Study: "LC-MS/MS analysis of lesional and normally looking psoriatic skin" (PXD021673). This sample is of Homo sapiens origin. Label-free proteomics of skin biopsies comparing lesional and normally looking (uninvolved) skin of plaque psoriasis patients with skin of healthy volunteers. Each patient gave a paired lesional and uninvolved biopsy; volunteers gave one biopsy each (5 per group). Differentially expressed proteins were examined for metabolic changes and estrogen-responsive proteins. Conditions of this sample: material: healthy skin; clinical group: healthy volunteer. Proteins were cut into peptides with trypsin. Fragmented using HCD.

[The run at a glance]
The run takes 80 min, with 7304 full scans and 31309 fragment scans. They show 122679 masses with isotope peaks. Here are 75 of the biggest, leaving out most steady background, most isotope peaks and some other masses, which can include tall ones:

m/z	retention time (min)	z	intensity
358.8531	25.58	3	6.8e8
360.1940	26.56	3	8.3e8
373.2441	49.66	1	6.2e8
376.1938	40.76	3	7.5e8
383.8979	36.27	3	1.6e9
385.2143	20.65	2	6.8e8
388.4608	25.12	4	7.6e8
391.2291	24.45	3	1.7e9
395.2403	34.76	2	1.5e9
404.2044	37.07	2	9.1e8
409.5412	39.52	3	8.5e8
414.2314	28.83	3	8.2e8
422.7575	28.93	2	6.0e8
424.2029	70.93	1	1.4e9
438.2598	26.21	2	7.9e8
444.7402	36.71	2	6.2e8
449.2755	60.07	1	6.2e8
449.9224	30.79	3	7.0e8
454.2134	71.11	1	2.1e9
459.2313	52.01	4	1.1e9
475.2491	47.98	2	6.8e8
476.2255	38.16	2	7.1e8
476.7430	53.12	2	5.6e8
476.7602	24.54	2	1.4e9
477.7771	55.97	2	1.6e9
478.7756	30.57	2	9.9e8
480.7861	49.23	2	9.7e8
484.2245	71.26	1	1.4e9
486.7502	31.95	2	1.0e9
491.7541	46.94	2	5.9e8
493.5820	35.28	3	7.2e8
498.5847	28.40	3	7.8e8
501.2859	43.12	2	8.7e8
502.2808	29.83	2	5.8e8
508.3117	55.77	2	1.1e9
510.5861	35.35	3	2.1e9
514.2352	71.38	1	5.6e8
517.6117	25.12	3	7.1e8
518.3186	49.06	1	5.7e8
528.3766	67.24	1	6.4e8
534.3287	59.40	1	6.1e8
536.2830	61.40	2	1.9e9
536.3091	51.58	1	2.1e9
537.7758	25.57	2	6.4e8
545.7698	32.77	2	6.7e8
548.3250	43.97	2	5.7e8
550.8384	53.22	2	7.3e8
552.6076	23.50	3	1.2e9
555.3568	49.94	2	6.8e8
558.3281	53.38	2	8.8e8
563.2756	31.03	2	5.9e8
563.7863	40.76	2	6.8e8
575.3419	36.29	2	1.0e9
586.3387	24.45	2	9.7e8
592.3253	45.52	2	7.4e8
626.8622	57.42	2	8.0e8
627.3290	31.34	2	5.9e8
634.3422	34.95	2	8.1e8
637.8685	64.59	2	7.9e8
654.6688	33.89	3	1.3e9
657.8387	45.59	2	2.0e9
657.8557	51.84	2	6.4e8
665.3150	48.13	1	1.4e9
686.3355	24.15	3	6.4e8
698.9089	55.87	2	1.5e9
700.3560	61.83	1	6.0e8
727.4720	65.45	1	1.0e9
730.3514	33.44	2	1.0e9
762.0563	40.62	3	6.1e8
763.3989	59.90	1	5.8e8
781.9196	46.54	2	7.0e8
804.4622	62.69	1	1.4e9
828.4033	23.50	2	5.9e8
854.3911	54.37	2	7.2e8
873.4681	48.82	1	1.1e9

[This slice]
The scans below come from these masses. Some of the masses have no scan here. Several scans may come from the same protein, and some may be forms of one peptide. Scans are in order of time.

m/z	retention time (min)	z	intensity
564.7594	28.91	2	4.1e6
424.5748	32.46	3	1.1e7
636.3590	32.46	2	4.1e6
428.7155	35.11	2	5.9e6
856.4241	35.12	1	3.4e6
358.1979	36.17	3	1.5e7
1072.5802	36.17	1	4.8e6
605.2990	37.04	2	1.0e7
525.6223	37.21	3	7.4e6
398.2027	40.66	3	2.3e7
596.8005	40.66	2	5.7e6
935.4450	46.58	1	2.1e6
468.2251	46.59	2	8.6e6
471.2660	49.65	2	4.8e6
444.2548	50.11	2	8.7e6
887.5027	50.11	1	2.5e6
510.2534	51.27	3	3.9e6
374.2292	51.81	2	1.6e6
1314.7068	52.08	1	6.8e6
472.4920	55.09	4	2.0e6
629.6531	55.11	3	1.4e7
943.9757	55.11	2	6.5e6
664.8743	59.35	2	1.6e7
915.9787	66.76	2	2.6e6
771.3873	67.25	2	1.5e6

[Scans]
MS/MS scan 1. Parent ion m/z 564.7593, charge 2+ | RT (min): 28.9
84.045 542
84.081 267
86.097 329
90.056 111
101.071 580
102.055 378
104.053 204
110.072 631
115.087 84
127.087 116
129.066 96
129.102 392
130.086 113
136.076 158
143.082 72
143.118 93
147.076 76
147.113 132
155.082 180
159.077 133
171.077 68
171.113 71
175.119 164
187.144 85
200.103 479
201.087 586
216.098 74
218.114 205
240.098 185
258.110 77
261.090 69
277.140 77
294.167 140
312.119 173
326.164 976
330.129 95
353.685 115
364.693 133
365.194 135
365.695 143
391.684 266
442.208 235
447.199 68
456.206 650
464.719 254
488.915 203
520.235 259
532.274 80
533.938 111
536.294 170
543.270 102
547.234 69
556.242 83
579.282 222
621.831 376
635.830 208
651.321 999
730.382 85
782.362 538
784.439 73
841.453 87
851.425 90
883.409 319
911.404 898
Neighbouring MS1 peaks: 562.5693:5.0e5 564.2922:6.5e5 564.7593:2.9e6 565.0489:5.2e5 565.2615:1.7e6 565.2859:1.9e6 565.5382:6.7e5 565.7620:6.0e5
Peptide candidates:
#1 HRLEDMEQA	99%
From: Plasma protease C1 inhibitor (SERPING1, P05155)
Fragment matches:
84.045 immonium E-H2O
86.097 immonium L/I
90.056 y1
101.071 immonium Q
102.055 immonium E
104.053 immonium M
110.072 immonium H
200.103 y2-H2O
201.087 y2-NH3
218.114 y2
240.098 internal EQ-H2O
258.110 internal EQ
261.090 internal ME
277.140 b2-NH3
294.167 b2
326.164 b5 2+
330.129 y3-NH3
391.684 b6 2+
447.199 b7-H2O 2+
456.206 b7 2+
520.235 b8 2+
536.294 b4
556.242 precursor-NH3 2+
651.321 b5
782.362 b6
883.409 a7
911.404 b7

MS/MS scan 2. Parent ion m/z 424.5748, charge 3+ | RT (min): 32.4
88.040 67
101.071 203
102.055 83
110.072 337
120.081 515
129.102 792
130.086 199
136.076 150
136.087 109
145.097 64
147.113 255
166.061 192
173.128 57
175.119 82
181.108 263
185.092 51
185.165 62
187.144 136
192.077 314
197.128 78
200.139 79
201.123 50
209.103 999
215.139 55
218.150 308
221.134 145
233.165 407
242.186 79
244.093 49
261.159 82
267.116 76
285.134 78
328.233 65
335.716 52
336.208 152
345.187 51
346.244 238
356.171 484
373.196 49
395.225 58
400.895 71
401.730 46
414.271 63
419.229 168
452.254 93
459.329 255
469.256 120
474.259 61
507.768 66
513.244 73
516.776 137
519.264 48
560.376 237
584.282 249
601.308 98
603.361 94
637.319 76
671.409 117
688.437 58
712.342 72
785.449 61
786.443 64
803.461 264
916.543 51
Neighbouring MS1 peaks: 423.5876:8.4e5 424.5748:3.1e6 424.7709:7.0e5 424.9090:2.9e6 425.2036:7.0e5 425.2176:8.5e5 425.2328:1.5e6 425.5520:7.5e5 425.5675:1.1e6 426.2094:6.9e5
Peptide candidates:
#1 AHFIDQTLKAK	99%
From: Plasma protease C1 inhibitor (SERPING1, P05155)
Fragment matches:
88.040 immonium D
101.071 immonium Q
110.072 immonium H
120.081 immonium F
129.102 y1-H2O
130.086 y1-NH3
147.113 y1
181.108 a2
187.144 internal TL-CO
197.128 internal TL-H2O
200.139 y2-H2O
201.123 y2-NH3
209.103 b2
215.139 internal TL
218.150 y2
233.165 internal FI-CO
242.186 internal LK
244.093 internal DQ
261.159 internal FI
285.134 internal HF
328.233 y3-H2O
335.716 y6-H2O 2+
336.208 y6-NH3 2+
346.244 y3
356.171 b3
400.895 y10 3+
414.271 internal TLKA
459.329 y4
469.256 b4
513.244 internal HFID
560.376 y5
584.282 b5
671.409 y6-NH3
688.437 y6
712.342 b6
785.449 y7-H2O
803.461 y7
916.543 y8

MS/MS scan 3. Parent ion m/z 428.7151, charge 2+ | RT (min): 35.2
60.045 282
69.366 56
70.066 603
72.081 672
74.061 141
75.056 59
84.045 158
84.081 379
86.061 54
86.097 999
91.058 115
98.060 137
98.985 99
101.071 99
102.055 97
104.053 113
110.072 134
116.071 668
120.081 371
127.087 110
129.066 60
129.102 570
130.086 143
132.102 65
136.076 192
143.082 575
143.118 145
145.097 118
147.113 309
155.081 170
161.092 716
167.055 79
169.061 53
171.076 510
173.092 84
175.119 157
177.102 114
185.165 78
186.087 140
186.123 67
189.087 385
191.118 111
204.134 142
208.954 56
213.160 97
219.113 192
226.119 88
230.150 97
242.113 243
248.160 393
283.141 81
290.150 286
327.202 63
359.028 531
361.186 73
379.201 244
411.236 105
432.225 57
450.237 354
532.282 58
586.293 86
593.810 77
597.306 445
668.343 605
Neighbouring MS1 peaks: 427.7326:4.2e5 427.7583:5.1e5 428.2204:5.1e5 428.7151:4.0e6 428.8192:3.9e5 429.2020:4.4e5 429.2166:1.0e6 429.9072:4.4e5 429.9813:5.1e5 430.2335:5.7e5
Peptide candidates:
#1 STAFAMTK	99%
From: Antithrombin-III (SERPINC1, P01008)
Fragment matches:
60.045 a1
74.061 immonium T
84.081 immonium K-NH3
104.053 immonium M
120.081 immonium F
129.102 y1-H2O
130.086 y1-NH3
147.113 y1
161.092 a2
171.076 b2-H2O
189.087 b2
230.150 y2-H2O
242.113 b3-H2O
248.160 y2
290.150 y5-H2O 2+
361.186 y3-H2O
379.201 y3
432.225 y4-H2O
450.237 y4
597.306 y5
668.343 y6

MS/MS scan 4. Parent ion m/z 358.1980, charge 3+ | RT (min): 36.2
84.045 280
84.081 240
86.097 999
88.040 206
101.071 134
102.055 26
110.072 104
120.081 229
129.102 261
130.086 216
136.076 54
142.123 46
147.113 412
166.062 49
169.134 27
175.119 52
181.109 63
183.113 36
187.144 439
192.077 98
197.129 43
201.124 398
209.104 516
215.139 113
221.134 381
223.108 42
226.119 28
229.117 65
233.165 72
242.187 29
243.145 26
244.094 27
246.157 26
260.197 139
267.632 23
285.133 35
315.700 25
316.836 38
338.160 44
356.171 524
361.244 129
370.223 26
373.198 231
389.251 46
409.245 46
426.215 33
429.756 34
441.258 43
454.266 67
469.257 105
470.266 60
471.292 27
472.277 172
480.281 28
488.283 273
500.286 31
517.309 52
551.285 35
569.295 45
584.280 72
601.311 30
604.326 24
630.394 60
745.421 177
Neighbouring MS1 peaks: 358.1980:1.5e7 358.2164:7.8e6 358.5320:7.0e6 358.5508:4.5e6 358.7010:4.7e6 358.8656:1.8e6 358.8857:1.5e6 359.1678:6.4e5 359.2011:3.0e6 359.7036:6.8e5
Compared with scan 2, this peptide measures about 199.13 Da lighter. Recurring here: that scan's b2, b3, b4, b5 and y1. Moved by the same mass: that scan's y4 to 260.197 (y2 here), y5 to 361.244 (y3 here), y7 to 604.326 (y5 here).
Peptide candidates:
#1 AHFIDQTLK	99%
From: Plasma protease C1 inhibitor (SERPING1, P05155)
Fragment matches:
84.045 immonium Q-NH3
84.081 immonium K-NH3
86.097 immonium L/I
88.040 immonium D
101.071 immonium Q
110.072 immonium H
120.081 immonium F
129.102 y1-H2O
130.086 y1-NH3
147.113 y1
181.109 a2
187.144 internal TL-CO
197.129 internal TL-H2O
201.124 internal ID-CO
209.104 b2
215.139 internal TL
229.117 internal ID
242.187 y2-H2O
244.094 internal DQ
260.197 y2
285.133 internal HF
338.160 b3-H2O
356.171 b3
361.244 y3
441.258 a4
469.257 b4
471.292 y4-H2O
472.277 y4-NH3
584.280 b5
604.326 y5

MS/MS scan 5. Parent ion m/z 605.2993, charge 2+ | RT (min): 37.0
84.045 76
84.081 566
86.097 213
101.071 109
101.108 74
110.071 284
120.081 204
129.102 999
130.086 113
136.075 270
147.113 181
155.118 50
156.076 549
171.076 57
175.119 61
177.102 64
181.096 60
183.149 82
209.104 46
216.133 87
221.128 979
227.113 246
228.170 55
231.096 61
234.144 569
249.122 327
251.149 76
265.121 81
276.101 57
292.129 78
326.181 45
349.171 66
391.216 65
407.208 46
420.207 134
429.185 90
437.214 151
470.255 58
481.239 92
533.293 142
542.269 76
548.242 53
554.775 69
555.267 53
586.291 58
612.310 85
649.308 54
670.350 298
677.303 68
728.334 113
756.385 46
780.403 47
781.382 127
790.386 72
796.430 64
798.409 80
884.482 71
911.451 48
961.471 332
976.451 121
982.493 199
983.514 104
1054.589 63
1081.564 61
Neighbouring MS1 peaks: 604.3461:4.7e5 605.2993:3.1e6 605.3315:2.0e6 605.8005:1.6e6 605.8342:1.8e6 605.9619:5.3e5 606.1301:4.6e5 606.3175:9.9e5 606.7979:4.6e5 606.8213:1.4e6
Peptide candidates:
#1 TFYQHLADSK	99%
From: Antithrombin-III (SERPINC1, P01008)
Fragment matches:
84.045 immonium Q-NH3
84.081 immonium K-NH3
86.097 immonium L/I
101.071 immonium Q
101.108 immonium K
110.071 immonium H
120.081 immonium F
129.102 y1-H2O
130.086 y1-NH3
136.075 immonium Y
147.113 y1
216.133 y2-H2O
221.128 a2
234.144 y2
249.122 b2
251.149 internal HL
292.129 internal YQ
349.171 y3
420.207 y4
429.185 internal YQH
437.214 internal HLAD
481.239 y8 2+
533.293 y5
542.269 internal YQHL
554.775 y9 2+
649.308 a5
670.350 y6
677.303 b5
780.403 y7-H2O
781.382 y7-NH3
790.386 b6
798.409 y7
961.471 y8
976.451 b8

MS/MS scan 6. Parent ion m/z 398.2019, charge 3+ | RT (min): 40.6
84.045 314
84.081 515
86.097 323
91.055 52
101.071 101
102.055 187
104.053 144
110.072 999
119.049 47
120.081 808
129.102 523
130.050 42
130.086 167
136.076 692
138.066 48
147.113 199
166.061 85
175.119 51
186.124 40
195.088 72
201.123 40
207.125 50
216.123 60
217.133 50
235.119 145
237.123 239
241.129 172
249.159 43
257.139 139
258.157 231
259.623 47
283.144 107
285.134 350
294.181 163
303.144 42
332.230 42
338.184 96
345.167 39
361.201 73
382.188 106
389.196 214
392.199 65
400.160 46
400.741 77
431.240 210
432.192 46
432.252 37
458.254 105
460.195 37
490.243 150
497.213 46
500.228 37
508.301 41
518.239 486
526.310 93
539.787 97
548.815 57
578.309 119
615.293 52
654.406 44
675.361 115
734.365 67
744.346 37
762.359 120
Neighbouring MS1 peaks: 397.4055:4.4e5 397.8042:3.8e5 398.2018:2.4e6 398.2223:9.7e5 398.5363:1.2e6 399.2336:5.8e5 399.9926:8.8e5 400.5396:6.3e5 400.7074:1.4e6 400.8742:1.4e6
Peptide candidates:
#1 TRMEPFHFK	99%
From: Plasma protease C1 inhibitor (SERPING1, P05155)
Fragment matches:
84.045 immonium E-H2O
84.081 immonium K-NH3
102.055 immonium E
104.053 immonium M
110.072 immonium H
120.081 immonium F
129.102 y1-H2O
130.086 y1-NH3
147.113 y1
216.123 y3 2+
241.129 b2-NH3
257.139 internal FH-CO
258.157 b2
259.623 b4 2+
285.134 internal FH
294.181 y2
338.184 y5 2+
361.201 a3
382.188 internal PFH
389.196 b3
392.199 precursor-H2O 3+
431.240 y3
490.243 a4
500.228 b4-H2O
518.239 b4
578.309 y4
615.293 b5
675.361 y5
734.365 a6
744.346 b6-H2O
762.359 b6

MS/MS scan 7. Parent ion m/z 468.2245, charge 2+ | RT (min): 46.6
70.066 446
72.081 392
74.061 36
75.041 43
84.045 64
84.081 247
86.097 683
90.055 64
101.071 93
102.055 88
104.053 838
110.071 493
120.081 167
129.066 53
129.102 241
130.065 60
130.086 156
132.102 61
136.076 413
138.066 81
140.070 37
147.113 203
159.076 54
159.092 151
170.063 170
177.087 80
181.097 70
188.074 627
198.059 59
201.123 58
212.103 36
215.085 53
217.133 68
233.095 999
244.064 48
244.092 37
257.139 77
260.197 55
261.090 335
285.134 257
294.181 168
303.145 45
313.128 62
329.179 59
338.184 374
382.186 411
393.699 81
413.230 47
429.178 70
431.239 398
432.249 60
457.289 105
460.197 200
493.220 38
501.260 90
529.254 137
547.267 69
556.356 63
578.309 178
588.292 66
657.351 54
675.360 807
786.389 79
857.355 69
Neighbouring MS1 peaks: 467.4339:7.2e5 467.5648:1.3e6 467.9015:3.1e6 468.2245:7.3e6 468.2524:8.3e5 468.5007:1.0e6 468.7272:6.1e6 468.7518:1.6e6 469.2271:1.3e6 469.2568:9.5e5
Relative to scan 6, the neutral mass is about 257.15 Da lighter. Shared peaks include scan 6's y1, y2, y3, y4, y5 and y5 2+. Shifted by that mass: that scan's b4 to 261.090 (b2 here).
Peptide candidates:
#1 MEPFHFK	90%
From: Plasma protease C1 inhibitor (SERPING1, P05155)
Fragment matches:
70.066 immonium P
84.045 immonium E-H2O
84.081 immonium K-NH3
102.055 immonium E
104.053 immonium M
110.071 immonium H
120.081 immonium F
129.102 y1-H2O
130.086 y1-NH3
147.113 y1
233.095 a2
257.139 internal FH-CO
261.090 b2
285.134 internal FH
294.181 y2
338.184 y5 2+
382.186 internal PFH
393.699 y6-H2O 2+
413.230 y3-H2O
431.239 y3
529.254 internal PFHF
578.309 y4
675.360 y5
786.389 y6-H2O

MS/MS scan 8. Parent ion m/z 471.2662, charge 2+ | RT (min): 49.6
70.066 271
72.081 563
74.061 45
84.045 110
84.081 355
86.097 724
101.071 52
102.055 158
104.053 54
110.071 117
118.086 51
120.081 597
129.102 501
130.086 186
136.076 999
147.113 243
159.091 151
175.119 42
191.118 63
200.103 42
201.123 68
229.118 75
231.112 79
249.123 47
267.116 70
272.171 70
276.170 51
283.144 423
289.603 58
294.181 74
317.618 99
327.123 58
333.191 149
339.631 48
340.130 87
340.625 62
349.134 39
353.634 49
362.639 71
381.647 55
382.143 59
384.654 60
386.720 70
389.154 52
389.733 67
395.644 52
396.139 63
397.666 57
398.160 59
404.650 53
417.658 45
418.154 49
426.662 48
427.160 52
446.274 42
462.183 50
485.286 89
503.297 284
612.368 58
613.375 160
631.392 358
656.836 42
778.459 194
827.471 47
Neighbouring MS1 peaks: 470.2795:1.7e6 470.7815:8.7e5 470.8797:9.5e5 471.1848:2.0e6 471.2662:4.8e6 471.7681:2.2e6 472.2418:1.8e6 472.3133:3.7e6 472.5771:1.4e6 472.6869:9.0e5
Peptide candidates:
#1 YFKGLWK	99%
From: Antithrombin-III (SERPINC1, P01008) (or a close relative)
Fragment matches:
84.081 immonium K-NH3
86.097 immonium L/I
120.081 immonium F
129.102 y1-H2O
130.086 y1-NH3
136.076 immonium Y
147.113 y1
159.091 immonium W
276.170 internal FK
283.144 a2
333.191 y2
389.733 y6 2+
446.274 y3
485.286 y4-H2O
503.297 y4
631.392 y5
778.459 y6

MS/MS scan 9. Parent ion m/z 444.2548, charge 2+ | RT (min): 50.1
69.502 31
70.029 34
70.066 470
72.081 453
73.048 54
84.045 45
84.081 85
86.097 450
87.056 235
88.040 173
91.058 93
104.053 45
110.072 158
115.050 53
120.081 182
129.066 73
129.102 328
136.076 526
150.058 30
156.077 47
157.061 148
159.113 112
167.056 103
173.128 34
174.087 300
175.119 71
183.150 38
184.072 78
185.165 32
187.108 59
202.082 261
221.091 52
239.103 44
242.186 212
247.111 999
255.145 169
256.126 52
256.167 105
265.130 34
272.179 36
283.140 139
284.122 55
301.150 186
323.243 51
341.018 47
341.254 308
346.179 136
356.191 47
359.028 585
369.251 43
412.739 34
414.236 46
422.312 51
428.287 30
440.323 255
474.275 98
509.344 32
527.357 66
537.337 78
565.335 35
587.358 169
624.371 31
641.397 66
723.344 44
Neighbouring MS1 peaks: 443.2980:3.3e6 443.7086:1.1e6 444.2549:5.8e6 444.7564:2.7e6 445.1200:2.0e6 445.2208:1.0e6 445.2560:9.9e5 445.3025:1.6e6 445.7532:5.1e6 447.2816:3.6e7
Peptide candidates:
#1 NSVIKVPM	99%
From: Plasma protease C1 inhibitor (SERPING1, P05155)
Fragment matches:
70.066 immonium P
72.081 immonium V
84.081 immonium K-NH3
86.097 immonium L/I
87.056 a1
104.053 immonium M
150.058 y1
159.113 internal SV-CO
174.087 a2
184.072 b2-H2O
187.108 internal SV
202.082 b2
242.186 internal IK
247.111 y2
283.140 b3-H2O
284.122 b3-NH3
301.150 b3
341.254 internal VIK
346.179 y3
414.236 b4
428.287 internal SVIK
440.323 internal VIKV
474.275 y4
587.358 y5
624.371 b6-NH3
641.397 b6

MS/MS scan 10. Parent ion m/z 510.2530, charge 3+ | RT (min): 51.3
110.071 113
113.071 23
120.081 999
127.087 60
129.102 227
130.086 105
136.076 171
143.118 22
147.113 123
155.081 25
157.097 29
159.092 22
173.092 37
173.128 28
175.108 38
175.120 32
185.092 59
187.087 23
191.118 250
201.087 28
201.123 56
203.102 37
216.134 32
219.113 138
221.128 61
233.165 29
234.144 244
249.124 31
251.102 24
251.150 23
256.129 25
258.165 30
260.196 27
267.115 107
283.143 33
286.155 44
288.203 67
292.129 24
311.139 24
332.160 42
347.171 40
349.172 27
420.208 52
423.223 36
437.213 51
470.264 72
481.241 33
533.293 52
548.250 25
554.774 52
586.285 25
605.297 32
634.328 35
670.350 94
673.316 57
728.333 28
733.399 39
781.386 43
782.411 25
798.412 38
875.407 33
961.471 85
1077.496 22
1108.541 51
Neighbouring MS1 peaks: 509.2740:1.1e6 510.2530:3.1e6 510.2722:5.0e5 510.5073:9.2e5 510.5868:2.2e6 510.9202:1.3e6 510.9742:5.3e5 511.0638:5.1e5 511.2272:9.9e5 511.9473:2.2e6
Relative to scan 5, this peptide measures about 319.15 Da heavier. The peaks in common include that scan's y3, y4, y5, y6, y7, y8, y8 2+ and y9 2+.
Peptide candidates:
#1 FATTFYQHLADSK	99%
From: Antithrombin-III (SERPINC1, P01008)
Fragment matches:
110.071 immonium H
120.081 immonium F
129.102 y1-H2O
130.086 y1-NH3
136.076 immonium Y
147.113 y1
155.081 internal AT-H2O
173.092 internal AT
175.108 internal TT-CO
185.092 internal TT-H2O
191.118 a2
203.102 internal TT
216.134 y2-H2O
219.113 b2
221.128 internal TF-CO
234.144 y2
249.124 internal TF
251.150 internal HL
283.143 internal FY-CO
292.129 internal YQ
311.139 internal FY
349.172 y3
420.208 y4
437.213 internal HLAD
481.241 y8 2+
533.293 y5
554.774 y9 2+
605.297 y10 2+
670.350 y6
781.386 y7-NH3
798.412 y7
961.471 y8
1108.541 y9

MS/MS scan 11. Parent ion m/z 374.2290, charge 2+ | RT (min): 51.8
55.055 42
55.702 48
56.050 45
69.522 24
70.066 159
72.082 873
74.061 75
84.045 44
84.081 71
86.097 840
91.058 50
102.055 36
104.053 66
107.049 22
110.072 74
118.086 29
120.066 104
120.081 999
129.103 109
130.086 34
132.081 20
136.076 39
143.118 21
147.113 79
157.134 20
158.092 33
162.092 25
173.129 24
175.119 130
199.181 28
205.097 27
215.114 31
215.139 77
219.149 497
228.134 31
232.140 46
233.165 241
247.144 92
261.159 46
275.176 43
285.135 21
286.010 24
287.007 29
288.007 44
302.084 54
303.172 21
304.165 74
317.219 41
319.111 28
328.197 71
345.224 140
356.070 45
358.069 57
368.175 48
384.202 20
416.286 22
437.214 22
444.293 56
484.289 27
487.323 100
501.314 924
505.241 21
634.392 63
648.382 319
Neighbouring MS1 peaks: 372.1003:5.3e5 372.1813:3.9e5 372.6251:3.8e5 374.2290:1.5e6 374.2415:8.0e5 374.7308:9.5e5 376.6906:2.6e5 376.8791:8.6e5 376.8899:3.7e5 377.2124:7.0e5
Peptide candidates:
#1 VFGVLGR	99%
From: Bifunctional epoxide hydrolase 2 (EPHX2, P34913)
Fragment matches:
72.082 immonium V
86.097 immonium L/I
120.081 immonium F
158.092 y1-NH3
175.119 y1
205.097 internal FG
215.114 y2-NH3
219.149 a2
232.140 y2
247.144 b2
304.165 b3
328.197 y3-NH3
345.224 y3
444.293 y4
484.289 y5-NH3
501.314 y5
648.382 y6

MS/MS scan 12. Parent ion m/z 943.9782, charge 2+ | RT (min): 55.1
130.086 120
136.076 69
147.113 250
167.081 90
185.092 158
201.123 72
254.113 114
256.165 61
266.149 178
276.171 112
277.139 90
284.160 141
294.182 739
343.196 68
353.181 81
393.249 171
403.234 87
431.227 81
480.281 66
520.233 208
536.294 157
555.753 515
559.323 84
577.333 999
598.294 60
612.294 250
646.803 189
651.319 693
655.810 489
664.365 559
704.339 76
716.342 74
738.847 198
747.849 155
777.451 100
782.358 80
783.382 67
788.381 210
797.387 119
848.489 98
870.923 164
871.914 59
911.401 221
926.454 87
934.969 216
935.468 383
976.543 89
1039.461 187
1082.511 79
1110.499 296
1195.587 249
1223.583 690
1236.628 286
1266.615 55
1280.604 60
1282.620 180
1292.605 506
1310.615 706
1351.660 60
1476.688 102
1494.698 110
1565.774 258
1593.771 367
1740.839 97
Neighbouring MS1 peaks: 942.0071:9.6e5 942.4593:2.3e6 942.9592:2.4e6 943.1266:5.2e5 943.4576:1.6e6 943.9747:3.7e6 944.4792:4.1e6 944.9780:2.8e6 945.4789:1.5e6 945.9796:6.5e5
Against scan 1, this peptide measures about 758.44 Da heavier. The peaks in common include that scan's b4, b5, b6, b7 and b8 2+. Moved by the same mass: scan 1's y1 to 848.489 (y8 here), y2 to 976.543 (y9 here).
Peptide candidates:
#1 HRLEDMEQALSPSVFK	99%
From: Plasma protease C1 inhibitor (SERPING1, P05155)
Fragment matches:
130.086 y1-NH3
147.113 y1
167.081 internal SP-H2O
185.092 internal SP
201.123 internal LS
266.149 internal PSV-H2O
276.171 y2-H2O
277.139 b2-NH3
284.160 internal PSV
294.182 y2
393.249 y3
431.227 internal PSVF
480.281 y4
520.233 b8 2+
536.294 b4
555.753 b9 2+
559.323 y5-H2O
577.333 y5
612.294 b10 2+
646.803 b11-H2O 2+
651.319 b5
655.810 b11 2+
664.365 y6
704.339 b12 2+
738.847 b13-H2O 2+
747.849 b13 2+
777.451 y7
782.358 b6
788.381 b14-H2O 2+
797.387 b14 2+
848.489 y8
870.923 b15 2+
911.401 b7
934.969 precursor-H2O 2+
935.468 precursor-NH3 2+
976.543 y9
1039.461 b8
1110.499 b9
1195.587 a10
1223.583 b10
1236.628 y11
1282.620 a11
1292.605 b11-H2O
1310.615 b11
1351.660 y12
1476.688 b13-H2O
1494.698 b13
1565.774 a14
1593.771 b14
1740.839 b15

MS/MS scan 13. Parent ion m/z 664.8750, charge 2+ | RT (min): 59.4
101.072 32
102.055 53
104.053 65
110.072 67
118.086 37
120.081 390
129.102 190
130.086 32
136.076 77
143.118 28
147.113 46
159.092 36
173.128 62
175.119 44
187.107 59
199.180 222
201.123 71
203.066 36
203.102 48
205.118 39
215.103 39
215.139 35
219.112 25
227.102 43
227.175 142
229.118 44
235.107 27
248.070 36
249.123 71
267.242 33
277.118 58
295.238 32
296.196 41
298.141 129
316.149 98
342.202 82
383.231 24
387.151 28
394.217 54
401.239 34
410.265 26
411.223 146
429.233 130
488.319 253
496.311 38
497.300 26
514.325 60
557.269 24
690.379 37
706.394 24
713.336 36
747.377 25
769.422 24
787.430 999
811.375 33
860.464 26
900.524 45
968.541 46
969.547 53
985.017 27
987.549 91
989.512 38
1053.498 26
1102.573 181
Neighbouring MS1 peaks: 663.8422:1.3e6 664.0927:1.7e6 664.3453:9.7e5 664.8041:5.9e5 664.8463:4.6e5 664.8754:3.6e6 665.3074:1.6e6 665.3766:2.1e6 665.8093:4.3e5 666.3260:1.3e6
Peptide candidates:
#1 LLDSLPSDTRLV	99%
From: Plasma protease C1 inhibitor (SERPING1, P05155)
Fragment matches:
118.086 y1
173.128 internal SL-CO
199.180 a2
201.123 internal SL
203.066 internal DS
227.175 b2
229.118 internal LD
298.141 internal LDS-H2O
316.149 internal LDS
342.202 b3
394.217 y7 2+
401.239 a4
411.223 b4-H2O
429.233 b4
488.319 y4
557.269 internal PSDTR
690.379 y6
769.422 y7-H2O
787.430 y7
900.524 y8
969.547 y9-H2O
987.549 y9
1102.573 y10

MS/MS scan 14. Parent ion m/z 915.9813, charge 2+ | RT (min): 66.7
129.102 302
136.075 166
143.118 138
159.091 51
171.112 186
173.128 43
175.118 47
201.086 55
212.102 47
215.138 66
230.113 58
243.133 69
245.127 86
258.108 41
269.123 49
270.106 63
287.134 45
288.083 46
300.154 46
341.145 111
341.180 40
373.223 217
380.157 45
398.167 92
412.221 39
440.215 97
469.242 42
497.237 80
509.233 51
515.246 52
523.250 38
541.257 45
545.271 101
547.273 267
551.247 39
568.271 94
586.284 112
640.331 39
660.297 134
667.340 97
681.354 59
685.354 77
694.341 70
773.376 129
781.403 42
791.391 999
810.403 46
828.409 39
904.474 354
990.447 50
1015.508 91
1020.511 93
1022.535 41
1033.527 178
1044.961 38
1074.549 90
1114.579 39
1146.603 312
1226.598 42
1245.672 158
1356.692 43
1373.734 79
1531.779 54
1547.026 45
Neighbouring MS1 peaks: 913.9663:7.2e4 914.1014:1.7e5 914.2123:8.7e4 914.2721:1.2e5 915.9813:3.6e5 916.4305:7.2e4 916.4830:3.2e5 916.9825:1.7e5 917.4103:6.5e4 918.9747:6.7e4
Peptide candidates:
#1 VAEGTQVLELPFKGDDI	99%
From: Antithrombin-III (SERPINC1, P01008)
Fragment matches:
143.118 a2
171.112 b2
201.086 internal AE
212.102 internal TQ-H2O
215.138 internal LE-CO
230.113 internal TQ
243.133 internal LE
245.127 internal PF
258.108 internal AEG
269.123 internal GTQ-H2O
287.134 internal GTQ
288.083 internal GDD
300.154 b3
373.223 internal PFK
440.215 b5-H2O
545.271 internal PFKGD
547.273 y5
568.271 b6-H2O
586.284 b6
660.297 internal PFKGDD
667.340 b7-H2O
685.354 b7
694.341 y6
773.376 y7-H2O
781.403 b8-NH3
791.391 y7
904.474 y8
1015.508 y9-H2O
1022.535 b10-H2O
1033.527 y9
1146.603 y10
1245.672 y11
1356.692 y12-NH3
1373.734 y12
1531.779 y14

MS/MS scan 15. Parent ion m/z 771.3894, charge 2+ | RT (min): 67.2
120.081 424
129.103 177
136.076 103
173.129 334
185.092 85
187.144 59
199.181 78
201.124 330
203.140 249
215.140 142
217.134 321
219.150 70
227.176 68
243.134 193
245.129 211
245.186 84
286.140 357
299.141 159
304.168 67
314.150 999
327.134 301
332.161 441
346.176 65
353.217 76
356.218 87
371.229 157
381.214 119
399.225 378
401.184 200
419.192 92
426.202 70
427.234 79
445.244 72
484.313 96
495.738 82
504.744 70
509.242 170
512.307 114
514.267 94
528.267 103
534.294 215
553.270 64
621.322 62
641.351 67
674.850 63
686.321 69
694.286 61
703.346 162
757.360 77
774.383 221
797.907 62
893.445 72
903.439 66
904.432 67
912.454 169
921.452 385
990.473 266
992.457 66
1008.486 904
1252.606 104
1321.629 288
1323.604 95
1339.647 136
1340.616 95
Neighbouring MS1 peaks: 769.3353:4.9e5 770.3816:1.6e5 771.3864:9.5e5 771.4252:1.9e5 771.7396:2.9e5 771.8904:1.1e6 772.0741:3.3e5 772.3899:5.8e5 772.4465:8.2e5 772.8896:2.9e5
Peptide candidates:
#1 KVETNMAFSPFSIA	99%
From: Plasma protease C1 inhibitor (SERPING1, P05155)
Fragment matches:
120.081 immonium F
203.140 y2
314.150 internal FSP-H2O
332.161 internal FSP
419.192 internal SPFS
445.244 internal PFSI
495.738 b9-H2O 2+
504.744 b9 2+
534.294 y5
553.270 b10 2+
621.322 y6
686.321 b6-NH3
703.346 b6
757.360 b7-NH3
774.383 b7
903.439 b8-H2O
904.432 b8-NH3
921.452 b8
990.473 b9-H2O
1008.486 b9
1252.606 b11
1321.629 b12-H2O
1339.647 b12

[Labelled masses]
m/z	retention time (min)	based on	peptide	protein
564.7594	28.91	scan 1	HRLEDMEQA	SERPING1
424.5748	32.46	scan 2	AHFIDQTLKAK	SERPING1
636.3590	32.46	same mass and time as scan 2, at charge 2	AHFIDQTLKAK	SERPING1
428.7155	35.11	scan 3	STAFAMTK	SERPINC1
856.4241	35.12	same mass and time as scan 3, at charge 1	STAFAMTK	SERPINC1
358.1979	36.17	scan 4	AHFIDQTLK	SERPING1
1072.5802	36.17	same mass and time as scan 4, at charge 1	AHFIDQTLK	SERPING1
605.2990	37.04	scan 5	TFYQHLADSK	SERPINC1
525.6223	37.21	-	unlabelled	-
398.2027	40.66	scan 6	TRMEPFHFK	SERPING1
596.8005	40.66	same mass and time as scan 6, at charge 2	TRMEPFHFK	SERPING1
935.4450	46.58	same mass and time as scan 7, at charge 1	MEPFHFK	SERPING1
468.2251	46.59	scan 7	MEPFHFK	SERPING1
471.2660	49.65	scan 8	YFKGLWK	SERPINC1 (or a close relative)
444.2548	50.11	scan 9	NSVIKVPM	SERPING1
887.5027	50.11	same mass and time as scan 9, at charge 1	NSVIKVPM	SERPING1
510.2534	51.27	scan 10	FATTFYQHLADSK	SERPINC1
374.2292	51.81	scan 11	VFGVLGR	EPHX2
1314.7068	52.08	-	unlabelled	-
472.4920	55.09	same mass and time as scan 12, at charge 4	HRLEDMEQALSPSVFK	SERPING1
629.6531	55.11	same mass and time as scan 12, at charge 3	HRLEDMEQALSPSVFK	SERPING1
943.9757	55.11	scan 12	HRLEDMEQALSPSVFK	SERPING1
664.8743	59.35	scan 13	LLDSLPSDTRLV	SERPING1
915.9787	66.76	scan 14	VAEGTQVLELPFKGDDI	SERPINC1
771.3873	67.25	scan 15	KVETNMAFSPFSIA	SERPING1

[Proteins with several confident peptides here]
- Scans 1, 2, 4, 6, 7, 9, 12, 13 and 15: 9 peptides of Plasma protease C1 inhibitor (SERPING1, P05155). These scans cover residues 162-175, 277-288, 308-324, 333-343 and 365-380 of its 500 residues.
- Scans 3, 5, 8, 10 and 14: 5 peptides of Antithrombin-III (SERPINC1, P01008). These scans cover residues 90-102, 116-123, 252-258 and 295-311 of its 464 residues. 1 of the peptides could also come from a close relative.